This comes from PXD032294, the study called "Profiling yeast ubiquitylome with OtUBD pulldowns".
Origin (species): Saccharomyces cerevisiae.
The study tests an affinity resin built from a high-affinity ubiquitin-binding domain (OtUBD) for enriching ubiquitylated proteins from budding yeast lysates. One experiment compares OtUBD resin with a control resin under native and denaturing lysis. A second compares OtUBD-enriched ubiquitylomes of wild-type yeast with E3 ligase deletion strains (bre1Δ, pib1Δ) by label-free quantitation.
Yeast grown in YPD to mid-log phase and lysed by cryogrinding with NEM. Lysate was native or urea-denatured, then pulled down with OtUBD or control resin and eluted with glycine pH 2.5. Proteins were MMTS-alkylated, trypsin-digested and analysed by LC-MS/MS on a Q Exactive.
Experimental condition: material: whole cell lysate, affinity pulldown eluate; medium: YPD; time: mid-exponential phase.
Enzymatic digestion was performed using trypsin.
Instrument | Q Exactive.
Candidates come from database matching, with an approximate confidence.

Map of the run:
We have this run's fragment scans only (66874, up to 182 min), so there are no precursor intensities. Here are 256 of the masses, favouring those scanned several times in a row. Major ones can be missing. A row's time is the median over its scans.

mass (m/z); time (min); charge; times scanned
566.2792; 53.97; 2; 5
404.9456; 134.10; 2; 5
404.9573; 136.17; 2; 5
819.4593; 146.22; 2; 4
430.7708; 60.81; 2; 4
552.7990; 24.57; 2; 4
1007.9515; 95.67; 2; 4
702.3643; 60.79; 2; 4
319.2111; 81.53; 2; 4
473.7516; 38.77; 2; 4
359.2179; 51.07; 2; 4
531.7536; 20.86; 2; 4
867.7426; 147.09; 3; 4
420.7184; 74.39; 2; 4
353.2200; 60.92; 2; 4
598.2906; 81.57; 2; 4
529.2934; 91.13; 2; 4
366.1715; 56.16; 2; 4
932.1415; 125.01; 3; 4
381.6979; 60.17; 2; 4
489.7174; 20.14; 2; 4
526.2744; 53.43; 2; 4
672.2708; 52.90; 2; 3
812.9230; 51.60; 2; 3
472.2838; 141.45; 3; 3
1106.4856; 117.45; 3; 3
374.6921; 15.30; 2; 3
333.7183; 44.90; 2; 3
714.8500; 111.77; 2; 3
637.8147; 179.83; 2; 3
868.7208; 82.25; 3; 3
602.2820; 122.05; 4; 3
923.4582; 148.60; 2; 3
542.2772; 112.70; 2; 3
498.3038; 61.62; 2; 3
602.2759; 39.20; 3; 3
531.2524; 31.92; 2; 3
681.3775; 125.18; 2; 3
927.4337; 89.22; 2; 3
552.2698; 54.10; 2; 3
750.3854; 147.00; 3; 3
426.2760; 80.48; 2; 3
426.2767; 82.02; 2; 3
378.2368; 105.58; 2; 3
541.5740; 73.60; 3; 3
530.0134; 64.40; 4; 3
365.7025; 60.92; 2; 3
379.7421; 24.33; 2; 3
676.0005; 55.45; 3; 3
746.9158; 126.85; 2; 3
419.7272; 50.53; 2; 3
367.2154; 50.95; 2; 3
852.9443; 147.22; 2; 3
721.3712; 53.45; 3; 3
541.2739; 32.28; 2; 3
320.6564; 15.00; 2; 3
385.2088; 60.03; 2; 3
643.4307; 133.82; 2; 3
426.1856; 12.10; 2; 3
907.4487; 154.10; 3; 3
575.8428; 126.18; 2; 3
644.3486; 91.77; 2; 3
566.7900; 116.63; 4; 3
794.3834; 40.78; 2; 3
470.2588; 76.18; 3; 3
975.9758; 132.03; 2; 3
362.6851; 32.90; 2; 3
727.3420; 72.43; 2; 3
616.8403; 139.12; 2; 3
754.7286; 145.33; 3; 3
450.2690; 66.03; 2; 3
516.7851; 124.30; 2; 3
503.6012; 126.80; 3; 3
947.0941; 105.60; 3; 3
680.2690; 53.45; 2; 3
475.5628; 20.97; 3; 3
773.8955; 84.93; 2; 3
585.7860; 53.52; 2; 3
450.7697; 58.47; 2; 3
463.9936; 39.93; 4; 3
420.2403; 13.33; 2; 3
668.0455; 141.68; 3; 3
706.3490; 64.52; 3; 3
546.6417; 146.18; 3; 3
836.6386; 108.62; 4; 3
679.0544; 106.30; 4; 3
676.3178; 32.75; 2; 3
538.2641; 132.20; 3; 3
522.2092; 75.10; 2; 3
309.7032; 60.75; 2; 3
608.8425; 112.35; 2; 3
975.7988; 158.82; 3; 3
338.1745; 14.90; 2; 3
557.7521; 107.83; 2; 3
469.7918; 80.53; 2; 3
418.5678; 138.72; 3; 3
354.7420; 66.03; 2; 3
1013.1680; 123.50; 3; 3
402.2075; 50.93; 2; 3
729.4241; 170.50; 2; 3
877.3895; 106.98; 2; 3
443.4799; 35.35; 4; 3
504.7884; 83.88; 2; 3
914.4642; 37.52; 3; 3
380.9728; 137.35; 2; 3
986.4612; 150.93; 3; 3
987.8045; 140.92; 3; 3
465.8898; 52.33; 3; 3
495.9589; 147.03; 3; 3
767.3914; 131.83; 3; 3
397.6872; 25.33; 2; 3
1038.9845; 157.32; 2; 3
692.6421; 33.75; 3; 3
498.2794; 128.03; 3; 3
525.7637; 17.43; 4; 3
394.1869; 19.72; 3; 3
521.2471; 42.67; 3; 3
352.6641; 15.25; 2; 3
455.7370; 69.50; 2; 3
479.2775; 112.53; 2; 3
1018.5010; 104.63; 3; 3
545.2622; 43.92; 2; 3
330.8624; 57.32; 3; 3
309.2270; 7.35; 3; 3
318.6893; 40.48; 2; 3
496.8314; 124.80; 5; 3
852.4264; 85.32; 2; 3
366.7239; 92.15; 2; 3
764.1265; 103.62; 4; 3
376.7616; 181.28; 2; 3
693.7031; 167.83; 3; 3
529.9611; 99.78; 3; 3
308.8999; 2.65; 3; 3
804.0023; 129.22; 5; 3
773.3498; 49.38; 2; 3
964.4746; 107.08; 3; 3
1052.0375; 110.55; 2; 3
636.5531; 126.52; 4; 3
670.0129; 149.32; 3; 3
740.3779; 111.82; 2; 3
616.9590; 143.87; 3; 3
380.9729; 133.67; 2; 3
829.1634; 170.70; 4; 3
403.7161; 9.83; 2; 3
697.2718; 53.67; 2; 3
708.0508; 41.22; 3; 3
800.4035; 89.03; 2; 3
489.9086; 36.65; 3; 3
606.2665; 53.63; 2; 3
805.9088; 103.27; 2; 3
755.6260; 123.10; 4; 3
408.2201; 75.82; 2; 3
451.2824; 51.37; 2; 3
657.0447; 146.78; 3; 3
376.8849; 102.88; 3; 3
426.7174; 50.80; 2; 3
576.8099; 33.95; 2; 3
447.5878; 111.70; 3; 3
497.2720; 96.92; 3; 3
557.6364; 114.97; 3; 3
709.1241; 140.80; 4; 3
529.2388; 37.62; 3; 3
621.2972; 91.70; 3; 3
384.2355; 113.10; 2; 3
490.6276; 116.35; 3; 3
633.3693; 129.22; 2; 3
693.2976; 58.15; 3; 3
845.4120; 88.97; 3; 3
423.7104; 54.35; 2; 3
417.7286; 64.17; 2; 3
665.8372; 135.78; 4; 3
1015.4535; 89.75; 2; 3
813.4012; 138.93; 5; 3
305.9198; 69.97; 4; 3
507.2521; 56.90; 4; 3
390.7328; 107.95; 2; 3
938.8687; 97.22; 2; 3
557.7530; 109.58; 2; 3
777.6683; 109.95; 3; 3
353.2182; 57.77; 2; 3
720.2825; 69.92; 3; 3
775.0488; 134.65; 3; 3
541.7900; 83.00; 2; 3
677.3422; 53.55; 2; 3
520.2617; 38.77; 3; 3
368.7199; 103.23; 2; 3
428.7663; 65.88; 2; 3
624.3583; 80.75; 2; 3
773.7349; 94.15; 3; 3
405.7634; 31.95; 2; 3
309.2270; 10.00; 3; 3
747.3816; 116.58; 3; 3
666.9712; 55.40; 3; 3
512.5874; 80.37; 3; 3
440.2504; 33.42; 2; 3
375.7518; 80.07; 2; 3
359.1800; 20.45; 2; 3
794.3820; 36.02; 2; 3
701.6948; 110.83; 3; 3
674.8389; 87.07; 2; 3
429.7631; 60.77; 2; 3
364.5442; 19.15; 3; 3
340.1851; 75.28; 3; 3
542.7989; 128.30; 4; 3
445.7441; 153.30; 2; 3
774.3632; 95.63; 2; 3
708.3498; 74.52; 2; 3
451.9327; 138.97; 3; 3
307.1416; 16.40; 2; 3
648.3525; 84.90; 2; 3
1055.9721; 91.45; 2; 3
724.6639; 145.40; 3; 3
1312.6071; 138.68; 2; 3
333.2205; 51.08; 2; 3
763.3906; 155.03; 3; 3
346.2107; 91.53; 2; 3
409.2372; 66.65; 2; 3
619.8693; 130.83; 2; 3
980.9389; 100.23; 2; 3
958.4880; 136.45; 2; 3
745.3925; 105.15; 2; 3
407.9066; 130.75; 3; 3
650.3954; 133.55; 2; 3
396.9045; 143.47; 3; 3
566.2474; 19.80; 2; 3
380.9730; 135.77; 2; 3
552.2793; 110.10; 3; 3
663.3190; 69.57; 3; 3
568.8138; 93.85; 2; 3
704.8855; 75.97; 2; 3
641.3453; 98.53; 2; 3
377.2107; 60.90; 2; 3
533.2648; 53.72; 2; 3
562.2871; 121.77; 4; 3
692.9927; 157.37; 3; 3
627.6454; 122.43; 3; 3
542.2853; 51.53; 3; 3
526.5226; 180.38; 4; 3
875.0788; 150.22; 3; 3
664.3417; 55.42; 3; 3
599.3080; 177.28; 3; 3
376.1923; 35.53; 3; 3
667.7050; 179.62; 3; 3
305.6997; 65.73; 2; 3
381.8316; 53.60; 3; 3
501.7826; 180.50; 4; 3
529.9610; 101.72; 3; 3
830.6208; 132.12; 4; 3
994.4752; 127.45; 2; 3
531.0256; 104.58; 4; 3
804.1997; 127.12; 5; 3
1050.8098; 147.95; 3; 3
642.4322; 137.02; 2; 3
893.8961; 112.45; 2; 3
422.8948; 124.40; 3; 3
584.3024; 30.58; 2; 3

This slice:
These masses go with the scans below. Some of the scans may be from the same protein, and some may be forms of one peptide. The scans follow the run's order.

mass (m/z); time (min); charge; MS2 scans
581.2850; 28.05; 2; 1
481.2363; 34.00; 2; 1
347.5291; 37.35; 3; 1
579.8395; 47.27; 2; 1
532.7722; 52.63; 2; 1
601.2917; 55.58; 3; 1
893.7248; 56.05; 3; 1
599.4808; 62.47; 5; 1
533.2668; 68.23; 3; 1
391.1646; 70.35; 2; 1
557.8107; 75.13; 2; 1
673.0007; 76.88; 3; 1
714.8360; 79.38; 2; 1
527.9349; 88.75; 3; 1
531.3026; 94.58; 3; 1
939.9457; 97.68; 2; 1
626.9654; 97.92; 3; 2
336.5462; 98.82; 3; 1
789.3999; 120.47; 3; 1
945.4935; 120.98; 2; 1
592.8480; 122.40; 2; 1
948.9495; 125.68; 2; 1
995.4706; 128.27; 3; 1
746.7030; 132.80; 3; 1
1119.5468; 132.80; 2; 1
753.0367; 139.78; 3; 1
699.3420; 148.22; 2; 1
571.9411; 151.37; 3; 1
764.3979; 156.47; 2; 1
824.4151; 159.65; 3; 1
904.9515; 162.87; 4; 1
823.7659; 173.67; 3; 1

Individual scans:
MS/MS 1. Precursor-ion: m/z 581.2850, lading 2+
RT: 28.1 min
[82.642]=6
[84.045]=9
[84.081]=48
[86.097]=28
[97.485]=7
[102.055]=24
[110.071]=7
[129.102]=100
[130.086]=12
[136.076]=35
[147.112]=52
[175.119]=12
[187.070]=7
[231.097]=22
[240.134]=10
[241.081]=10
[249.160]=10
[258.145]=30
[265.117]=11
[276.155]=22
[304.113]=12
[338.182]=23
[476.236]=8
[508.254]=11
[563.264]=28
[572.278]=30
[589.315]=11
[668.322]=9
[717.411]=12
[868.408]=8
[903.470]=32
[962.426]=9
Assignments: [(147.112, "y1"), (276.155, "y2"), (476.236, "y4"), (589.315, "y5"), (717.411, "y6"), (903.470, "y8"), (129.102, "y1-H2O"), (130.086, "y1-NH3"), (258.145, "y2-H2O"), (508.254, "y9-NH3 2+"), (241.081, "b2-H2O"), (668.322, "b6-H2O"), (868.408, "b8-H2O"), (102.055, "a1"), (231.097, "a2"), (572.278, "p-H2O 2+"), (187.070, "internal-EG"), (84.045, "imm(E-H2O)"), (84.081, "imm(K-NH3)"), (86.097, "imm(L/I)")]
Putative IDs:
1) EEGEKLAEEK (0.99)

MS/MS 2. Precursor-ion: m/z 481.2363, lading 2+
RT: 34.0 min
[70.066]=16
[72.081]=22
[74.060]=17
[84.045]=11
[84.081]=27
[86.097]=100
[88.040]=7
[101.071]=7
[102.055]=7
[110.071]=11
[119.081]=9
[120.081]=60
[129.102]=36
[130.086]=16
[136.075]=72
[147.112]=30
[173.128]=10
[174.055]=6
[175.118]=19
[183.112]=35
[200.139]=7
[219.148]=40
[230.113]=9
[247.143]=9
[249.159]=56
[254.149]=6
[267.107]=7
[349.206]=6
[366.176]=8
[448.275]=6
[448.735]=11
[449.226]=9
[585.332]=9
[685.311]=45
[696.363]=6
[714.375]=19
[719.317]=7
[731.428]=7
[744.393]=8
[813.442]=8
Assignments: [(147.112, "y1"), (685.311, "y6"), (129.102, "y1-H2O"), (130.086, "y1-NH3"), (249.159, "a2"), (84.081, "imm(K-NH3)"), (86.097, "imm(L/I)"), (136.075, "imm(Y)")]
Putative IDs:
1) YISSSNYK (0.90)

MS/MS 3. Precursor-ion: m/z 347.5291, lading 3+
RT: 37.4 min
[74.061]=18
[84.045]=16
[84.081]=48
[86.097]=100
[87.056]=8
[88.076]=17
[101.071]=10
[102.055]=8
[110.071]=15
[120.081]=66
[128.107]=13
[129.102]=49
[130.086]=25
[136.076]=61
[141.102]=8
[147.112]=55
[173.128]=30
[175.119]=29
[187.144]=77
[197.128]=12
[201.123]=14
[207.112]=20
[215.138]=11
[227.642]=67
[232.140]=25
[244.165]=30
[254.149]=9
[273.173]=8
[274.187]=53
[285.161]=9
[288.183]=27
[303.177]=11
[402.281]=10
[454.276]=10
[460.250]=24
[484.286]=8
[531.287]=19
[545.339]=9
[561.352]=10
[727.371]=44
Assignments: [(147.112, "y1"), (74.061, "y1 2+"), (484.286, "y4"), (727.371, "y6"), (201.123, "b2"), (129.102, "y1-H2O"), (130.086, "y1-NH3"), (173.128, "a2"), (84.045, "imm(E-H2O)"), (84.081, "imm(K-NH3)"), (86.097, "imm(L/I)"), (87.056, "imm(N)"), (102.055, "imm(E)"), (110.071, "imm(H)")]
Putative IDs:
1) VTINEHTVK (0.99)

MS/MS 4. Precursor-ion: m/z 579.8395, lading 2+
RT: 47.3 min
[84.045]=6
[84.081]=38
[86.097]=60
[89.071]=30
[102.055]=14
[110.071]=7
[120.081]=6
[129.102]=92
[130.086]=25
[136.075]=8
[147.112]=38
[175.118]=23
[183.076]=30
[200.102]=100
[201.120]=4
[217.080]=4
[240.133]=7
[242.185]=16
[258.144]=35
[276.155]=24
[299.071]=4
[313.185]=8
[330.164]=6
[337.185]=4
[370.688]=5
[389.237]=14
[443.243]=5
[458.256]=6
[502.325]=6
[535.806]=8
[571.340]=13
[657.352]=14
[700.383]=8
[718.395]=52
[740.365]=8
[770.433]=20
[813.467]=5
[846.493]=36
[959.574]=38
Assignments: [(147.112, "y1"), (276.155, "y2"), (389.237, "y3"), (502.325, "y4"), (718.395, "y6"), (846.493, "y7"), (959.574, "y8"), (200.102, "b2"), (313.185, "b3"), (657.352, "b6"), (770.433, "b7"), (129.102, "y1-H2O"), (130.086, "y1-NH3"), (258.144, "y2-H2O"), (700.383, "y6-H2O"), (535.806, "y9-NH3 2+"), (183.076, "b2-NH3"), (217.080, "internal-SE"), (242.185, "internal-LK"), (330.164, "internal-SEI"), (458.256, "internal-LKSE"), (84.045, "imm(E-H2O)"), (84.081, "imm(K-NH3)"), (86.097, "imm(L/I)"), (102.055, "imm(E)")]
Putative IDs:
1) AQLKSEIIEK (0.99)

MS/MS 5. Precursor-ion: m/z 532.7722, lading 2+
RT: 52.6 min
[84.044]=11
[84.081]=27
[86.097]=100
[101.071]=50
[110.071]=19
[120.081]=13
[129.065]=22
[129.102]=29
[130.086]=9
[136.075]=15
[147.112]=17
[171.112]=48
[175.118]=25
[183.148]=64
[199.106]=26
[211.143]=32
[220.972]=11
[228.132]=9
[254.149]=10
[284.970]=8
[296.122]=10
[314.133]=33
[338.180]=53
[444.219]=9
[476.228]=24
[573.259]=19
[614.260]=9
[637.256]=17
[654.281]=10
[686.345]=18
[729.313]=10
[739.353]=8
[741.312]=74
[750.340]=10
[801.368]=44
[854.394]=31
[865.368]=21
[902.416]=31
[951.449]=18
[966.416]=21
Assignments: [(175.118, "y1"), (338.180, "y2"), (654.281, "y5"), (741.312, "y6"), (854.394, "y7"), (951.449, "y8"), (476.228, "y8 2+"), (211.143, "b2"), (637.256, "y5-NH3"), (183.148, "a2"), (86.097, "imm(L/I)"), (136.075, "imm(Y)")]
Putative IDs:
1) IPISSNDYR (0.99)

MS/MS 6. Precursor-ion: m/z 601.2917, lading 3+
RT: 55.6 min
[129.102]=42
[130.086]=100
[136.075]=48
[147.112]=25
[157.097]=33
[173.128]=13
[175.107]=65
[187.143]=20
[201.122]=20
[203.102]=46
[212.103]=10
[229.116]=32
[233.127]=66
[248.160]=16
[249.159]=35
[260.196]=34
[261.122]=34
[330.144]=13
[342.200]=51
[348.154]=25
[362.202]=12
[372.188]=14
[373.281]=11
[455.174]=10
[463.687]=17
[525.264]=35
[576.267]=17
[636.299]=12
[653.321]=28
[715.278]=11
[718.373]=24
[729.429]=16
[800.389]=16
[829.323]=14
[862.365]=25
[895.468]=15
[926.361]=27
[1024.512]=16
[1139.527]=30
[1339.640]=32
Assignments: [(147.112, "y1"), (248.160, "y2"), (362.202, "y3"), (525.264, "y4"), (653.321, "y5"), (895.468, "y6"), (1024.512, "y7"), (1139.527, "y8"), (1339.640, "y10"), (800.389, "y12 2+"), (203.102, "b2"), (129.102, "y1-H2O"), (130.086, "y1-NH3"), (636.299, "y5-NH3"), (175.107, "a2"), (173.128, "internal-SI-CO"), (201.122, "internal-SI"), (229.116, "internal-ID"), (233.127, "internal-PY-CO"), (261.122, "internal-PY"), (330.144, "internal-PYS-H2O"), (348.154, "internal-PYS"), (372.188, "internal-EK[+114.0429]"), (576.267, "internal-PYSID"), (136.075, "imm(Y)")]
Putative IDs:
1) TTPYSIDEK[+114.0429]QYNTK (0.90)

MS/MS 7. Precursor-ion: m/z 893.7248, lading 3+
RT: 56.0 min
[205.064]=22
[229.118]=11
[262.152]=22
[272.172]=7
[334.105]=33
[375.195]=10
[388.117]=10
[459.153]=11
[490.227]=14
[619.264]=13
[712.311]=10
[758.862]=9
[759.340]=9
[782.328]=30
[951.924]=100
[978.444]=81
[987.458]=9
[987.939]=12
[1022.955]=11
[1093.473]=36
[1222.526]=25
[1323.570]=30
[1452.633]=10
Assignments: [(262.152, "y2"), (758.862, "y14 2+"), (951.924, "y18 2+"), (987.458, "y19 2+"), (1022.955, "y20 2+"), (229.118, "b2"), (978.444, "y19-H2O 2+"), (712.311, "b7-CH4SO")]
Putative IDs:
1) IDEEM[+15.9949]AAPSSDGNAGDDNLREVNSR with an M+1 precursor (0.90)

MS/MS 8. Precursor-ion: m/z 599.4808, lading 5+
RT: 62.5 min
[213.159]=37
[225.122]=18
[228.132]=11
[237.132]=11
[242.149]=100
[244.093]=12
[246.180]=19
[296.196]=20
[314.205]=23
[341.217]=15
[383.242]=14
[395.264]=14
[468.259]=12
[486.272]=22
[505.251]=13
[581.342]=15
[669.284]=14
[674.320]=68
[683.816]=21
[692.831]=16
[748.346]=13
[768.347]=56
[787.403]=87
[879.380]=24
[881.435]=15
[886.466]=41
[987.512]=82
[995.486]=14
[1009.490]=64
Assignments: [(246.180, "y2"), (383.242, "y3"), (692.831, "y11 2+"), (879.380, "y14 2+"), (242.149, "b2"), (341.217, "b3"), (1009.490, "b9"), (505.251, "b9 2+"), (683.816, "y11-H2O 2+"), (748.346, "y12-H2O 2+"), (225.122, "b2-NH3"), (674.320, "b12-H2O 2+"), (228.132, "internal-QV"), (237.132, "internal-HV"), (244.093, "internal-NE")]
Putative IDs:
1) LQVVSHETDINEDEEEAHYEDKHVK (0.90)

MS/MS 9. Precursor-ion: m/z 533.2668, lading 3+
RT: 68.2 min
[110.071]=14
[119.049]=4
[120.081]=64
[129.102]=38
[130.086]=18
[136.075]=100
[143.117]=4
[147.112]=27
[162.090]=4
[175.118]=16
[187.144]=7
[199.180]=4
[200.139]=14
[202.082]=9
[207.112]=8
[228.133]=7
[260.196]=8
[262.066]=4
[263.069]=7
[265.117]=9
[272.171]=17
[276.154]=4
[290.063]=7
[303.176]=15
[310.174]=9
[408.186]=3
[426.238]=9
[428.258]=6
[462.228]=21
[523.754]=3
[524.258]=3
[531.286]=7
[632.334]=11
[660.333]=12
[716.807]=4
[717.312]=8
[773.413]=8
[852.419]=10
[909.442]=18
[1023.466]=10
Assignments: [(147.112, "y1"), (276.154, "y2"), (1023.466, "y8"), (462.228, "b4"), (129.102, "y1-H2O"), (130.086, "y1-NH3"), (207.112, "a2"), (120.081, "imm(F)")]
Putative IDs:
1) FSNIITSNKW[+15.9949]DEK (0.35)

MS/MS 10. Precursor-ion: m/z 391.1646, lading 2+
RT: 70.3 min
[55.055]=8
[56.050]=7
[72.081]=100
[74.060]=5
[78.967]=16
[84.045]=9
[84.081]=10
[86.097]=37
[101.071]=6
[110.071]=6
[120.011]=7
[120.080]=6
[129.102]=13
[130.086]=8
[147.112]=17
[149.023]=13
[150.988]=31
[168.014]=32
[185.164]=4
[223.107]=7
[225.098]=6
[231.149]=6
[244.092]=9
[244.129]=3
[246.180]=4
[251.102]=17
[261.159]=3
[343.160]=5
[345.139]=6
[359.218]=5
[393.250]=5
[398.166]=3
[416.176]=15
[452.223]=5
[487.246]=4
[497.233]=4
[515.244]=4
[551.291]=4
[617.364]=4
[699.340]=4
Assignments: [(168.014, "y1"), (416.176, "b4"), (515.244, "b5"), (398.166, "b4-H2O"), (497.233, "b5-H2O"), (343.160, "internal-QDV"), (345.139, "internal-TQD"), (72.081, "imm(V)"), (74.060, "imm(T)"), (84.045, "imm(Q-NH3)"), (101.071, "imm(Q)")]
Putative IDs:
1) ATQDVVC[+45.9877] (0.85)

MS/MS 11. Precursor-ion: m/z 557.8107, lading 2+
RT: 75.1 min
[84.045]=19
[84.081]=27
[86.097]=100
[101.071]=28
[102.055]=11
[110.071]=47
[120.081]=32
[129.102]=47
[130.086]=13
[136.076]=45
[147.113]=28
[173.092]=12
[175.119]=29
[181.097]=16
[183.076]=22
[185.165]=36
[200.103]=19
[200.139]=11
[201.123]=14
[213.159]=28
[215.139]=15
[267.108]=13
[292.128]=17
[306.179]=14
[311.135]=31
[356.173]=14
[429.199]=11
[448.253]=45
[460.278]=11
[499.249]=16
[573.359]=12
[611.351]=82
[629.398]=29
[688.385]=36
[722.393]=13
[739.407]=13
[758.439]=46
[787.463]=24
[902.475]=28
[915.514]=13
Assignments: [(147.113, "y1"), (915.514, "y8"), (200.103, "b2"), (129.102, "y1-H2O"), (130.086, "y1-NH3"), (183.076, "b2-NH3"), (311.135, "b3-H2O"), (499.249, "internal-QEQI"), (84.045, "imm(E-H2O)"), (84.081, "imm(K-NH3)"), (86.097, "imm(L/I)"), (101.071, "imm(Q)"), (102.055, "imm(E)")]
Putative IDs:
1) AQEQIDLIGK (0.60)

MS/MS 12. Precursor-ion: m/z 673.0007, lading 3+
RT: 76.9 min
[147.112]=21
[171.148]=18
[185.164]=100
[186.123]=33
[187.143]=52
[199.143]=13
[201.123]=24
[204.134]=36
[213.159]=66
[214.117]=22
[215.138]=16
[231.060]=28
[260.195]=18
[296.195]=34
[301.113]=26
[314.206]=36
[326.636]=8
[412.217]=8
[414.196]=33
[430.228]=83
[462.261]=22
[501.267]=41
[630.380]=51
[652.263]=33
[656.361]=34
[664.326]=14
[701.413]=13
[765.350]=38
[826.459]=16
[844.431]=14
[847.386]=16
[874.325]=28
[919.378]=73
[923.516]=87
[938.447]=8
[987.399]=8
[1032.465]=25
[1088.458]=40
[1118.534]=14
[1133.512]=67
Assignments: [(147.112, "y1"), (260.195, "y2"), (826.459, "y8"), (923.516, "y9"), (462.261, "y9 2+"), (844.431, "y16 2+"), (231.060, "b2")]
Putative IDs:
1) DDVPESSNHIPPPESGVLK (0.90)

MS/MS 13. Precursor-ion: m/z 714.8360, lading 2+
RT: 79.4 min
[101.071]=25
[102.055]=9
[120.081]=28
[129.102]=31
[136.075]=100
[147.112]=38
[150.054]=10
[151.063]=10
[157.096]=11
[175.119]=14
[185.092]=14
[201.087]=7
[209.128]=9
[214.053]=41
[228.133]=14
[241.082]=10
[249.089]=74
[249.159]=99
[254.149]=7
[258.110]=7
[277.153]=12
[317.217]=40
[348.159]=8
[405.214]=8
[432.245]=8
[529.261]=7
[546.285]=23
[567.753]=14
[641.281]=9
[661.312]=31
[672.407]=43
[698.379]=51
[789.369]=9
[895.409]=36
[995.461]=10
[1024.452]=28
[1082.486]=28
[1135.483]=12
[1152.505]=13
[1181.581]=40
Assignments: [(147.112, "y1"), (317.217, "y3"), (432.245, "y4"), (546.285, "y5"), (661.312, "y6"), (895.409, "y8"), (1024.452, "y9"), (1152.505, "y10"), (277.153, "b2"), (405.214, "b3"), (129.102, "y1-H2O"), (529.261, "y5-NH3"), (1135.483, "y10-NH3"), (567.753, "y10-H2O 2+"), (249.159, "a2"), (258.110, "internal-QE"), (101.071, "imm(Q)"), (102.055, "imm(E)"), (120.081, "imm(F)"), (136.075, "imm(Y)")]
Putative IDs:
1) YIQESFDNN[+0.9840]GLK (0.99)

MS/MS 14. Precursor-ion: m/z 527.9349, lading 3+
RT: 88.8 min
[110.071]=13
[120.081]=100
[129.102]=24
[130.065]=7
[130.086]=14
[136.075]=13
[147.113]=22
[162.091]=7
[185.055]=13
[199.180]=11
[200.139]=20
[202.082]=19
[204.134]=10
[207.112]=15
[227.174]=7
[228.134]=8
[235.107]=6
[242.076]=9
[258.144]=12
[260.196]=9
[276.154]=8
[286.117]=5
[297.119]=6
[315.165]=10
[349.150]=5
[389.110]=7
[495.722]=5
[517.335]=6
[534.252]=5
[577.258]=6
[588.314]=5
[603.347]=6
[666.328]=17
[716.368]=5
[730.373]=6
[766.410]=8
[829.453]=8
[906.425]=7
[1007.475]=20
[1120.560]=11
Assignments: [(147.113, "y1"), (276.154, "y2"), (577.258, "y4"), (906.425, "y7"), (1007.475, "y8"), (1120.560, "y9"), (235.107, "b2"), (349.150, "b3"), (129.102, "y1-H2O"), (130.086, "y1-NH3"), (258.144, "y2-H2O"), (495.722, "y8-NH3 2+"), (207.112, "a2"), (199.180, "internal-II-CO"), (200.139, "internal-NI-CO"), (202.082, "internal-SN"), (227.174, "internal-II"), (228.134, "internal-NI"), (315.165, "internal-SNI"), (120.081, "imm(F)")]
Putative IDs:
1) FSNIITSNKWDEK (0.99)

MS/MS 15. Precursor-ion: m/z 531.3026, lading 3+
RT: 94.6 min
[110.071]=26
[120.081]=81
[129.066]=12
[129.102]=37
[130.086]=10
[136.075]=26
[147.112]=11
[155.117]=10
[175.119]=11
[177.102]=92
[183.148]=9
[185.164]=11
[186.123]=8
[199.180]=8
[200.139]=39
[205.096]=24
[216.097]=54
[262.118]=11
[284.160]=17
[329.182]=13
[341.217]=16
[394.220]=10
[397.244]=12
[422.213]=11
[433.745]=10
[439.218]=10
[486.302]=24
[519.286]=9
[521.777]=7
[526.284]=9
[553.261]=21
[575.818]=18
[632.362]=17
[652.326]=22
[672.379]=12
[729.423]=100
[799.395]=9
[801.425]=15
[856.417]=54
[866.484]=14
Assignments: [(175.119, "y1"), (519.286, "y5"), (729.423, "y7"), (866.484, "y8"), (433.745, "y8 2+"), (526.284, "y10 2+"), (575.818, "y11 2+"), (216.097, "b2"), (329.182, "b3"), (341.217, "internal-NLL"), (422.213, "internal-VNAH"), (110.071, "imm(H)")]
Putative IDs:
1) TNLLVNAHPLSTVGR (0.99)
Likely also present: GFGFVNYEK, 2+, precursor 530.76. Ions: y1 147.112, b2 205.096, b3 262.118, y3 439.218, y4 553.261, y5 652.326, y6 799.395, y7 856.417

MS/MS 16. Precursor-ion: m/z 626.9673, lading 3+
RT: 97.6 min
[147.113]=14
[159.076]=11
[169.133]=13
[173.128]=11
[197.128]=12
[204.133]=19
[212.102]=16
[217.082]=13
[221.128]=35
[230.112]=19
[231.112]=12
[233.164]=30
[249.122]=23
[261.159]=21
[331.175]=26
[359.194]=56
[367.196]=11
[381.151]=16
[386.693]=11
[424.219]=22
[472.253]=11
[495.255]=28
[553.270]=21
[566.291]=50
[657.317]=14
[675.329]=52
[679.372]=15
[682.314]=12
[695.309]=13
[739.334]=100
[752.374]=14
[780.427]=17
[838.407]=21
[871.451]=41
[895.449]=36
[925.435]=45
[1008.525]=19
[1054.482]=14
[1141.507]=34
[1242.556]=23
Assignments: [(147.113, "y1"), (359.194, "y3"), (553.270, "y5"), (682.314, "y6"), (739.334, "y7"), (838.407, "y8"), (925.435, "y9"), (1054.482, "y10"), (1141.507, "y11"), (1242.556, "y12"), (695.309, "y13 2+"), (230.112, "b3"), (212.102, "b3-H2O"), (472.253, "b5-H2O"), (159.076, "internal-GT"), (217.082, "internal-SE"), (221.128, "internal-TF-CO"), (231.112, "internal-TF-H2O"), (233.164, "internal-FL-CO"), (249.122, "internal-TF"), (261.159, "internal-FL"), (381.151, "internal-GEGH")]
Putative IDs:
1) AGTFLFTSESVGEGHPDK (0.99)

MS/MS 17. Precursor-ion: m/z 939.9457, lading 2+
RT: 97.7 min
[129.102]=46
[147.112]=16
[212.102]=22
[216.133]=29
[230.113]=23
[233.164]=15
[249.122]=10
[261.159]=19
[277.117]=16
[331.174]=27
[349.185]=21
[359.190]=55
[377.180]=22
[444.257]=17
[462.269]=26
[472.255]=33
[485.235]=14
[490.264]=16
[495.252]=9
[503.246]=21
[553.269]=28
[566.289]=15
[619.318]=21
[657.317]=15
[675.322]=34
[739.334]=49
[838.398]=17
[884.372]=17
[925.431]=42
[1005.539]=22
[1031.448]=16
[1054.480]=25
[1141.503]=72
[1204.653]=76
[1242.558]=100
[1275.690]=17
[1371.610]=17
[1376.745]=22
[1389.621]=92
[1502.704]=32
Same neutral mass as scan 16, at another charge and at about the same time. The peaks in common include that scan's y3, y5, y7, y8, y9, y10, y11 and y12.
Assignments: [(147.112, "y1"), (359.190, "y3"), (553.269, "y5"), (739.334, "y7"), (838.398, "y8"), (925.431, "y9"), (1054.480, "y10"), (1141.503, "y11"), (1242.558, "y12"), (1389.621, "y13"), (1502.704, "y14"), (230.113, "b3"), (377.180, "b4"), (490.264, "b5"), (129.102, "y1-H2O"), (1371.610, "y13-H2O"), (212.102, "b3-H2O"), (472.255, "b5-H2O"), (619.318, "b6-H2O"), (349.185, "a4"), (462.269, "a5"), (233.164, "internal-FL-CO"), (249.122, "internal-TF"), (261.159, "internal-FL")]
Putative IDs:
1) AGTFLFTSESVGEGHPDK (0.99)

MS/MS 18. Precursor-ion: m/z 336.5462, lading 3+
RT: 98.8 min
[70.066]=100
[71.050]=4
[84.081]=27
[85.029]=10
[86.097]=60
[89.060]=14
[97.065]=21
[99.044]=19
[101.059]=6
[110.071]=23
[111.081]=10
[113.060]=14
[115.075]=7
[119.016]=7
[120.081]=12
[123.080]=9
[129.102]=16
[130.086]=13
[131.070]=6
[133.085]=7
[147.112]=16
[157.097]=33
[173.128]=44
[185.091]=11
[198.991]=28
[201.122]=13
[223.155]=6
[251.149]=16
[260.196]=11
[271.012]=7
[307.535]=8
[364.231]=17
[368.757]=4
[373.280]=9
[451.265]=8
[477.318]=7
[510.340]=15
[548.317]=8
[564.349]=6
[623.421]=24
Assignments: [(147.112, "y1"), (260.196, "y2"), (373.280, "y3"), (510.340, "y4"), (623.421, "y5"), (368.757, "y6 2+"), (307.535, "y8 3+"), (185.091, "b2"), (129.102, "y1-H2O"), (130.086, "y1-NH3"), (157.097, "a2"), (173.128, "internal-SI-CO"), (201.122, "internal-SI"), (223.155, "internal-LH-CO"), (251.149, "internal-LH"), (364.231, "internal-ILH"), (451.265, "internal-SILH"), (477.318, "internal-ILHI"), (548.317, "internal-PSILH"), (70.066, "imm(P)"), (84.081, "imm(K-NH3)"), (86.097, "imm(L/I)"), (110.071, "imm(H)")]
Putative IDs:
1) SPSILHILK (0.99)

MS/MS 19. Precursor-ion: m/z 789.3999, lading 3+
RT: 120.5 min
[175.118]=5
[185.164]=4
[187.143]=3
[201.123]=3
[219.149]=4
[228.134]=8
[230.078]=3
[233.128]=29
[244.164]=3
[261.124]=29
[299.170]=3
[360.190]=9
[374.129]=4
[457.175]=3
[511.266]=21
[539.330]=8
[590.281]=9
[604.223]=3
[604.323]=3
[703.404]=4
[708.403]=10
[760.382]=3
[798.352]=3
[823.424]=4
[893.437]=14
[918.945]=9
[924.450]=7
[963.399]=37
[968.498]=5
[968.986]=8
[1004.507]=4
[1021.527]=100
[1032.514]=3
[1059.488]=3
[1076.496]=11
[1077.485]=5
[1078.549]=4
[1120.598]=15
Assignments: [(708.403, "y5"), (823.424, "y6"), (1021.527, "y8"), (511.266, "y8 2+"), (1120.598, "y9"), (918.945, "y16 2+"), (760.382, "b7"), (1004.507, "y8-NH3"), (201.123, "internal-VT"), (230.078, "internal-ND"), (233.128, "internal-PY-CO"), (261.124, "internal-PY"), (360.190, "internal-PYV"), (374.129, "internal-SGND"), (590.281, "internal-PYVTE")]
Putative IDs:
1) GIPYVTESGNDIVPTDELYRK (0.90)

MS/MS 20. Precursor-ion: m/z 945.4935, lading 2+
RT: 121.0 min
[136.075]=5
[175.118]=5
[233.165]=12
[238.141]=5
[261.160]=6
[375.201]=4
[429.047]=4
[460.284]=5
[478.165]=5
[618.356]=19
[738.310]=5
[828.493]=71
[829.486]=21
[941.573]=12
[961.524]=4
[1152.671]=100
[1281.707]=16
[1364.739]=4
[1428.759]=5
Assignments: [(175.118, "y1"), (460.284, "y4"), (618.356, "y6"), (828.493, "y8"), (941.573, "y9"), (1152.671, "y11"), (1281.707, "y12"), (1428.759, "y13"), (261.160, "b2"), (375.201, "b3"), (738.310, "b6"), (233.165, "a2")]
Putative IDs:
1) IFNSM[+15.9949]EPNLPIGTTLAR (0.99)

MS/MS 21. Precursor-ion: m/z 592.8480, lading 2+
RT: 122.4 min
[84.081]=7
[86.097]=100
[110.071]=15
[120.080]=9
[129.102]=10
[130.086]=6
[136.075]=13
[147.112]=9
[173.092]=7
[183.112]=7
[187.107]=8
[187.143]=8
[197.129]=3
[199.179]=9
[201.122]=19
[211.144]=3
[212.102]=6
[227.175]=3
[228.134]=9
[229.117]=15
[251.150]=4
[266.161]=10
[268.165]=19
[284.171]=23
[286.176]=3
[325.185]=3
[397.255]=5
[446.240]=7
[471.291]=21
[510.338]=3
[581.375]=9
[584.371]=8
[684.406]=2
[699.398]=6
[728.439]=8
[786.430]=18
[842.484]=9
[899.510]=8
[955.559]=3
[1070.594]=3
Assignments: [(147.112, "y1"), (471.291, "y4"), (584.371, "y5"), (699.398, "y6"), (786.430, "y7"), (899.510, "y8"), (173.092, "b2"), (286.176, "b3"), (129.102, "y1-H2O"), (130.086, "y1-NH3"), (268.165, "b3-H2O"), (183.112, "internal-LS-H2O"), (199.179, "internal-LL-CO"), (201.122, "internal-LS"), (211.144, "internal-IP"), (212.102, "internal-PN"), (227.175, "internal-LL"), (228.134, "internal-NI"), (325.185, "internal-IPN"), (84.081, "imm(K-NH3)"), (86.097, "imm(L/I)")]
Putative IDs:
1) ATLLSDIPNIK (0.99)
Likely also present: LDLNFALIHK, 2+, precursor 592.35. Ions: b2 229.117, y2 284.171, y3 397.255, y4 510.338, y5 581.375, y6 728.439, y7 842.484, y9 1070.594

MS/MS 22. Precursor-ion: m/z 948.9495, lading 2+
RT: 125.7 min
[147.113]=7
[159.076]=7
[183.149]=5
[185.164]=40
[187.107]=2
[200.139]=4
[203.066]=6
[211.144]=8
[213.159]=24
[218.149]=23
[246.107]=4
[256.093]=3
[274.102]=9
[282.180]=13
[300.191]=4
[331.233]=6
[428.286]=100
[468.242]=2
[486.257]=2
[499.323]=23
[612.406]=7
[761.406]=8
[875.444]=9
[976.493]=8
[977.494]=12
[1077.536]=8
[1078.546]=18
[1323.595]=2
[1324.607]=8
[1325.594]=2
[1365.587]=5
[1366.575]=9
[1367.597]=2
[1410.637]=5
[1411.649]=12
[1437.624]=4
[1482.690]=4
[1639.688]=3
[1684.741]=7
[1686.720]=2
Assignments: no assignments
Putative IDs: not identified

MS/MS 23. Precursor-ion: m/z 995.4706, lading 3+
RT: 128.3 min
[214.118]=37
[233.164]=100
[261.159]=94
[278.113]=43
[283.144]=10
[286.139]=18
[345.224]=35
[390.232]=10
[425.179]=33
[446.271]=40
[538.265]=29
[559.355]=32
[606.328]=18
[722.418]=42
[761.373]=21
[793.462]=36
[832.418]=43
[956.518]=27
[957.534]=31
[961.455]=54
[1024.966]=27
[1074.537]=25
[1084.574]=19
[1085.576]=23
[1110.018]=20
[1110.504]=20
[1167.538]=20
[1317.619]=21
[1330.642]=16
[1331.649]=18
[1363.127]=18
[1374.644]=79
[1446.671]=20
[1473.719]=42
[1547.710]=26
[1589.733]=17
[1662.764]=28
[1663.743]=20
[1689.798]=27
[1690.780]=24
Assignments: [(390.232, "y3"), (761.373, "y6"), (832.418, "y7"), (961.455, "y8"), (1074.537, "y9"), (1317.619, "y11"), (1374.644, "y12"), (1473.719, "y13"), (1689.798, "y15"), (1024.966, "y18 2+"), (1110.018, "y20 2+"), (1167.538, "y21 2+"), (261.159, "b2"), (538.265, "b4"), (233.164, "a2"), (278.113, "internal-YN"), (286.139, "internal-LDG"), (425.179, "internal-FYN")]
Putative IDs:
1) IFYNLDGIETETDVGNEIEANQEKDK (0.99)

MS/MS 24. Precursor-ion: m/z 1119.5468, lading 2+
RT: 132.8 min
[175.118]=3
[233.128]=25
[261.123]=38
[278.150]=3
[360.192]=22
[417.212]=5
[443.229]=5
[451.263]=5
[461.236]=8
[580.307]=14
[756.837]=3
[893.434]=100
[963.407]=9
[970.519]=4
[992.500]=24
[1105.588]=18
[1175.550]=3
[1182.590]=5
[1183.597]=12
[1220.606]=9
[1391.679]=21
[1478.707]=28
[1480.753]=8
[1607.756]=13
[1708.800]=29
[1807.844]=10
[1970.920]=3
Compared with scan 19, this peptide measures about 128.10 Da lighter. Moved by the same mass: that scan's y5 to 580.307 (y4 here), y8 to 893.434 (y7 here), y9 to 992.500 (y8 here).
Assignments: [(175.118, "y1"), (451.263, "y3"), (580.307, "y4"), (893.434, "y7"), (992.500, "y8"), (1105.588, "y9"), (1220.606, "y10"), (1391.679, "y12"), (1478.707, "y13"), (1607.756, "y14"), (1708.800, "y15"), (1807.844, "y16"), (1970.920, "y17"), (233.128, "internal-PY-CO"), (261.123, "internal-PY"), (360.192, "internal-PYV"), (461.236, "internal-PYVT")]
Putative IDs:
1) GIPYVTESGNDIVPTDELYR (0.99)

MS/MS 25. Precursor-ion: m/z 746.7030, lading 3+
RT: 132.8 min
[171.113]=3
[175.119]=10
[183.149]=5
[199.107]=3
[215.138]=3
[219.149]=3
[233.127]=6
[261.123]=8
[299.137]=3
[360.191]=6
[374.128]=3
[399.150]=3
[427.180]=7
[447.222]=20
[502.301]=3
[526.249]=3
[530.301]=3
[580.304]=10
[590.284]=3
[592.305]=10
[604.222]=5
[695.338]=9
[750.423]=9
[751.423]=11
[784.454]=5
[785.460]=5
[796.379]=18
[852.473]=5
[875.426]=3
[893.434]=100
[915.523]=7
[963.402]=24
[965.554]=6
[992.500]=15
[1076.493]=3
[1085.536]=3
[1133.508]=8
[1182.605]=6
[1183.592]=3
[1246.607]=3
The same neutral mass as scan 24, at another charge and at about the same time. The peaks in common include scan 24's y1, y4, y7 and y8.
Assignments: [(175.119, "y1"), (580.304, "y4"), (695.338, "y5"), (796.379, "y6"), (893.434, "y7"), (447.222, "y7 2+"), (992.500, "y8"), (171.113, "b2"), (530.301, "b5"), (1133.508, "b11"), (1246.607, "b12"), (875.426, "y7-H2O"), (502.301, "a5"), (199.107, "internal-PT"), (233.127, "internal-PY-CO"), (261.123, "internal-PY"), (360.191, "internal-PYV"), (374.128, "internal-SGND"), (590.284, "internal-PYVTE")]
Putative IDs:
1) GIPYVTESGNDIVPTDELYR (0.90)

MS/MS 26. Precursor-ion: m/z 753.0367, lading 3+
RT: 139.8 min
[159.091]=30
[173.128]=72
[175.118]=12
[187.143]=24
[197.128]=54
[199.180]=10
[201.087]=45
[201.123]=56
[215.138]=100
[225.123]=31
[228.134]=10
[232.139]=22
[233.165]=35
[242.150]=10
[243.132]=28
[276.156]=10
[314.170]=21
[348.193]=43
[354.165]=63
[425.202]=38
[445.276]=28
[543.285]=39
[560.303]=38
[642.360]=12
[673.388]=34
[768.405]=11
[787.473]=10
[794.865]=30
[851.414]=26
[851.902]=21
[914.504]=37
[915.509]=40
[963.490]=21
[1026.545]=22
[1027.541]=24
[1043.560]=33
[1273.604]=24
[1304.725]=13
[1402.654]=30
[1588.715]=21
Assignments: [(276.156, "y2"), (914.504, "y7"), (1043.560, "y8"), (1273.604, "y10"), (1402.654, "y11"), (1588.715, "y12"), (794.865, "y12 2+"), (851.414, "y13 2+"), (243.132, "b2"), (1026.545, "y8-NH3"), (225.123, "b2-H2O"), (354.165, "b3-H2O"), (425.202, "b4-H2O"), (215.138, "a2"), (201.087, "internal-EA"), (228.134, "internal-NL"), (314.170, "internal-IEA"), (768.405, "internal-PKNLWE"), (159.091, "imm(W)"), (915.509, "y7 13C"), (1027.541, "y8-NH3 13C")]
Putative IDs:
1) EIEAIIWEDDEPKNLWEK (0.90)

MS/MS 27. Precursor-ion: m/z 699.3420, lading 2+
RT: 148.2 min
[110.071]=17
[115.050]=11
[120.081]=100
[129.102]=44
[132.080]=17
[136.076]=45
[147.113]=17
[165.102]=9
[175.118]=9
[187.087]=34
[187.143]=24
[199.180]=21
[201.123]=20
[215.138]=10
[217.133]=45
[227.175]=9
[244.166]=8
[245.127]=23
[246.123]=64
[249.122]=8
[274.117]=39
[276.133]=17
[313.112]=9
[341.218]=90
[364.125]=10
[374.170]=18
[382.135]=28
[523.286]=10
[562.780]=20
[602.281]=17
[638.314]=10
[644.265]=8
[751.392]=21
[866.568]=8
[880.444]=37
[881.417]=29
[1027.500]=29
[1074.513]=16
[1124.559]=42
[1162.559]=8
Assignments: [(147.113, "y1"), (523.286, "y4"), (638.314, "y5"), (751.392, "y6"), (880.444, "y7"), (1027.500, "y8"), (1124.559, "y9"), (562.780, "y9 2+"), (274.117, "b2"), (129.102, "y1-H2O"), (246.123, "a2"), (374.170, "internal-PFE"), (602.281, "internal-PFELD"), (120.081, "imm(F)")]
Putative IDs:
1) SWPFELDTFQK (0.99)

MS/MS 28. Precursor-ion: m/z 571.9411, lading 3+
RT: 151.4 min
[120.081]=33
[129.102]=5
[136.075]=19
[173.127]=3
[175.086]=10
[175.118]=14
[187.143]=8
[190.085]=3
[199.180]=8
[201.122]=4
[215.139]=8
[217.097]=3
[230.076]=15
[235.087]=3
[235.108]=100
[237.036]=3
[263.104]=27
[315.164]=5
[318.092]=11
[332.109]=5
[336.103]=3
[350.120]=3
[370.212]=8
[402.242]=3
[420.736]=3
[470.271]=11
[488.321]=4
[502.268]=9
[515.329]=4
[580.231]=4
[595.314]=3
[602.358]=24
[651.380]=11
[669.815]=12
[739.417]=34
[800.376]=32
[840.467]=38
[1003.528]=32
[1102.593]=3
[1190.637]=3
Assignments: [(175.118, "y1"), (402.242, "y3"), (515.329, "y4"), (602.358, "y5"), (739.417, "y6"), (370.212, "y6 2+"), (840.467, "y7"), (420.736, "y7 2+"), (1003.528, "y8"), (502.268, "y8 2+"), (1102.593, "y9"), (595.314, "y10 2+"), (669.815, "y11 2+"), (263.104, "b2"), (235.108, "a2"), (173.127, "internal-SL-CO"), (201.122, "internal-SL"), (237.036, "internal-C[+45.9877]S"), (315.164, "internal-SLN"), (318.092, "internal-C[+45.9877]SV-H2O"), (332.109, "internal-IC[+45.9877]S-H2O"), (336.103, "internal-C[+45.9877]SV"), (350.120, "internal-IC[+45.9877]S"), (120.081, "imm(F)"), (136.075, "imm(Y)")]
Putative IDs:
1) DFIC[+45.9877]SVYTHSLNLR (0.99)
Likely also present: DGGLC[+45.9877]YLLSR, 2+, precursor 571.77. Ions: b3 230.076, y4 488.321, y5 651.380, y6 800.376

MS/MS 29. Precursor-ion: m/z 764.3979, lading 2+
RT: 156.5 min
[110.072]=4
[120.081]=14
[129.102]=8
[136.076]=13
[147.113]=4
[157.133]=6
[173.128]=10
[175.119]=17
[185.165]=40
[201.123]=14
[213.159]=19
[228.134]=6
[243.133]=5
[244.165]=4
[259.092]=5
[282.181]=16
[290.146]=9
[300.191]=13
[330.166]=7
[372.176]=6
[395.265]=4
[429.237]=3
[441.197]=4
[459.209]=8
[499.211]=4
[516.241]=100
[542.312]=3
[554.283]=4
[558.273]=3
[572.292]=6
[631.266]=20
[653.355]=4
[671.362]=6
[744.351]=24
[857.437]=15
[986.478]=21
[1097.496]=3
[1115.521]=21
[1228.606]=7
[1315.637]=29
Assignments: [(175.119, "y1"), (290.146, "y2"), (516.241, "y4"), (631.266, "y5"), (744.351, "y6"), (857.437, "y7"), (986.478, "y8"), (1115.521, "y9"), (1228.606, "y10"), (1315.637, "y11"), (213.159, "b2"), (300.191, "b3"), (671.362, "b6"), (499.211, "y4-NH3"), (282.181, "b3-H2O"), (395.265, "b4-H2O"), (653.355, "b6-H2O"), (185.165, "a2"), (173.128, "internal-IS-CO"), (201.123, "internal-IS"), (243.133, "internal-LE"), (259.092, "internal-EE"), (330.166, "internal-SLE"), (372.176, "internal-LEE"), (459.209, "internal-SLEE")]
Putative IDs:
1) VISLEEILDPEDR (0.99)

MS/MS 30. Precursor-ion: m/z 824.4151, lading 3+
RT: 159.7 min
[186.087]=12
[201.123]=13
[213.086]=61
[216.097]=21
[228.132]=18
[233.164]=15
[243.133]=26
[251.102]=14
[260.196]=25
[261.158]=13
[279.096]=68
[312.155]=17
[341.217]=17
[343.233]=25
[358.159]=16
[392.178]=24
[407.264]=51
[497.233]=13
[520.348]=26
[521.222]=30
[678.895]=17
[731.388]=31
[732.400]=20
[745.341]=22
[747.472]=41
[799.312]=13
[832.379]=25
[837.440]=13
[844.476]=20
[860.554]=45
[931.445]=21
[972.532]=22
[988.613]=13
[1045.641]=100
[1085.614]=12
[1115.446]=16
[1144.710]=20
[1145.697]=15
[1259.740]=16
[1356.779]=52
Assignments: [(260.196, "y2"), (407.264, "y3"), (520.348, "y4"), (747.472, "y6"), (860.554, "y7"), (988.613, "y8"), (1045.641, "y9"), (1144.710, "y10"), (1259.740, "y11"), (1356.779, "y12"), (678.895, "y12 2+"), (279.096, "b2"), (392.178, "b3"), (521.222, "b4"), (799.312, "b6"), (1115.446, "b9"), (251.102, "a2"), (186.087, "internal-GQ"), (213.086, "internal-PD"), (216.097, "internal-TN"), (228.132, "internal-LN"), (233.164, "internal-LF-CO"), (243.133, "internal-IE"), (261.158, "internal-LF"), (312.155, "internal-PDV"), (341.217, "internal-LNL"), (358.159, "internal-DIE"), (497.233, "internal-PDVGQ")]
Putative IDs:
1) YDIEYDTNTPDVGQLNLLFIK (0.99)

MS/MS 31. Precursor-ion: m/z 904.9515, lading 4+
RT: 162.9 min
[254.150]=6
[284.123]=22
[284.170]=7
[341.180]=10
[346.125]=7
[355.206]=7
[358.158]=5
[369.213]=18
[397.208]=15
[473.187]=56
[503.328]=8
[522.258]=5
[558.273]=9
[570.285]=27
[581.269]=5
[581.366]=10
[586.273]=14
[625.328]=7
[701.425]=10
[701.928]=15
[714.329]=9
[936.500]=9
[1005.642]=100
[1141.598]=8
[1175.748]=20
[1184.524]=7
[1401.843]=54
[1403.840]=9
Assignments: [(284.170, "y2"), (355.206, "y3"), (581.366, "y5"), (1005.642, "y9"), (503.328, "y9 2+"), (1175.748, "y11"), (1401.843, "y13"), (701.425, "y13 2+"), (358.158, "b3"), (473.187, "b4"), (586.273, "b5"), (714.329, "b7"), (1184.524, "b12"), (558.273, "a5"), (284.123, "internal-PEG"), (346.125, "internal-TDE"), (397.208, "internal-PEGL"), (701.928, "y13 2+ 13C")]
Putative IDs:
1) DLEDIGAGDQGIM[+15.9949]FGYATDETPEGLPLTILLAHK (0.90)

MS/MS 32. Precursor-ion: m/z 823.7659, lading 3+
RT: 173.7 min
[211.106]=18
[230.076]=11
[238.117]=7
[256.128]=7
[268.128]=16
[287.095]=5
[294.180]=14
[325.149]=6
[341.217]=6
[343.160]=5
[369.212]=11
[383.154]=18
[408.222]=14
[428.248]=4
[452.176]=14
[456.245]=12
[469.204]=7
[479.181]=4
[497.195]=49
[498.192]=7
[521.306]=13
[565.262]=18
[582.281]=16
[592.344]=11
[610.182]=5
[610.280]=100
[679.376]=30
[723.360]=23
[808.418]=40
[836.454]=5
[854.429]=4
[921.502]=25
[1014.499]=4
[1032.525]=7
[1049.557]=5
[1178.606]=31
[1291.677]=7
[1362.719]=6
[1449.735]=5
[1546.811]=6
Assignments: [(294.180, "y2"), (408.222, "y3"), (521.306, "y4"), (592.344, "y5"), (679.376, "y6"), (808.418, "y7"), (921.502, "y8"), (1049.557, "y9"), (1362.719, "y12"), (1449.735, "y13"), (1546.811, "y14"), (211.106, "b2"), (268.128, "b3"), (383.154, "b4"), (497.195, "b5"), (610.280, "b6"), (723.360, "b7"), (836.454, "b8"), (1178.606, "b12"), (1291.677, "b13"), (1032.525, "y9-NH3"), (479.181, "b5-H2O"), (469.204, "a5"), (582.281, "a6"), (230.076, "internal-DN"), (238.117, "internal-PSA-H2O"), (256.128, "internal-PSA"), (287.095, "internal-GDN"), (341.217, "internal-NIL"), (343.160, "internal-DNI"), (369.212, "internal-PSAI"), (456.245, "internal-DNIL")]
Putative IDs:
1) IN[-17.0265]GDNILLSPSAIEQLESALNFK (0.70)

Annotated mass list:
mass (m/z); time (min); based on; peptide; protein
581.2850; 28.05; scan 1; EEGEKLAEEK; VPS21
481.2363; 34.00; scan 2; YISSSNYK; NPT1
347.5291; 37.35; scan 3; VTINEHTVK; VPS21
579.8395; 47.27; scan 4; AQLKSEIIEK; SAM1
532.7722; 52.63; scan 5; IPISSNDYR; USA1
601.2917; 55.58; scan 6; TTPYSIDEK[+114.0429]QYNTK; LYP1
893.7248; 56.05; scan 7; IDEEM[+15.9949]AAPSSDGNAGDDNLREVNSR with an M+1 precursor; YPQ1
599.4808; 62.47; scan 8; LQVVSHETDINEDEEEAHYEDKHVK; LYP1
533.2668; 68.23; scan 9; FSNIITSNKW[+15.9949]DEK (only a guess); LYP1, if the peptide is right
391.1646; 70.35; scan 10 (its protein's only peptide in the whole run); ATQDVVC[+45.9877]; VMA3 (rests on one peptide)
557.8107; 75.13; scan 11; AQEQIDLIGK (uncertain); TRE2, if the peptide is right
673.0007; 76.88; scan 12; DDVPESSNHIPPPESGVLK; NUS1
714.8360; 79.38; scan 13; YIQESFDNN[+0.9840]GLK; TRE2
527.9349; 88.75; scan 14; FSNIITSNKWDEK; LYP1
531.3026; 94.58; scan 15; TNLLVNAHPLSTVGR; USA1
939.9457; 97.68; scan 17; AGTFLFTSESVGEGHPDK; SAM1
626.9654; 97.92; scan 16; AGTFLFTSESVGEGHPDK; SAM1
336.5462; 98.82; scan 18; SPSILHILK; SKI2
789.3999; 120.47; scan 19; GIPYVTESGNDIVPTDELYRK; USA1
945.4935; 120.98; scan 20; IFNSM[+15.9949]EPNLPIGTTLAR; USA1
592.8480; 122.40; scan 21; ATLLSDIPNIK; HEH2
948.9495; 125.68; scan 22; unknown; -
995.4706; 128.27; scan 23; IFYNLDGIETETDVGNEIEANQEKDK; NUS1
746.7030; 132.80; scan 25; GIPYVTESGNDIVPTDELYR; USA1
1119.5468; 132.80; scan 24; GIPYVTESGNDIVPTDELYR; USA1
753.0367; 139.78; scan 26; EIEAIIWEDDEPKNLWEK; LYP1
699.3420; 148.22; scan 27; SWPFELDTFQK; SKI2
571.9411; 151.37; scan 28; DFIC[+45.9877]SVYTHSLNLR; USA1
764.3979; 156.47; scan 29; VISLEEILDPEDR; UBC6
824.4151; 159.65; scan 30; YDIEYDTNTPDVGQLNLLFIK; USA1
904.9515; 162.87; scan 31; DLEDIGAGDQGIM[+15.9949]FGYATDETPEGLPLTILLAHK; SAM1
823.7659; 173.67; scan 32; IN[-17.0265]GDNILLSPSAIEQLESALNFK (uncertain); USA1, if the peptide is right

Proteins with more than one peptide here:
- Scans 1 and 3: 2 peptides of Vacuolar protein sorting-associated protein 21 (VPS21, P36017). These scans cover residues 49-57 and 136-145 of its 210 residues.
- Scans 4, 16, 17 and 31: 3 peptides of S-adenosylmethionine synthase 1 (SAM1, P10659). These scans cover residues 2-19, 113-146 and 207-216 of its 382 residues.
- Scans 5, 15, 19, 20, 24, 25, 28 and 30: 7 peptides of U1 SNP1-associating protein 1 (USA1, Q03714). These scans cover residues 24-38, 149-165, 289-302, 397-417, 452-460 and 652-672 of its 838 residues. Scan 32 may belong here too.
- Scans 6, 8, 14 and 26: 4 peptides of Lysine-specific permease (LYP1, P32487). These scans cover residues 4-16, 46-59, 83-107 and 588-605 of its 611 residues. Scan 9 may belong here too.
- Scans 12 and 23: 2 peptides of Dehydrodolichyl diphosphate synthase complex subunit NUS1 (NUS1, Q12063). These scans cover residues 26-44 and 240-265 of its 375 residues.
- Scans 18 and 27: 2 peptides of Antiviral helicase SKI2 (SKI2, P35207). These scans cover residues 325-335 and 892-900 of its 1287 residues.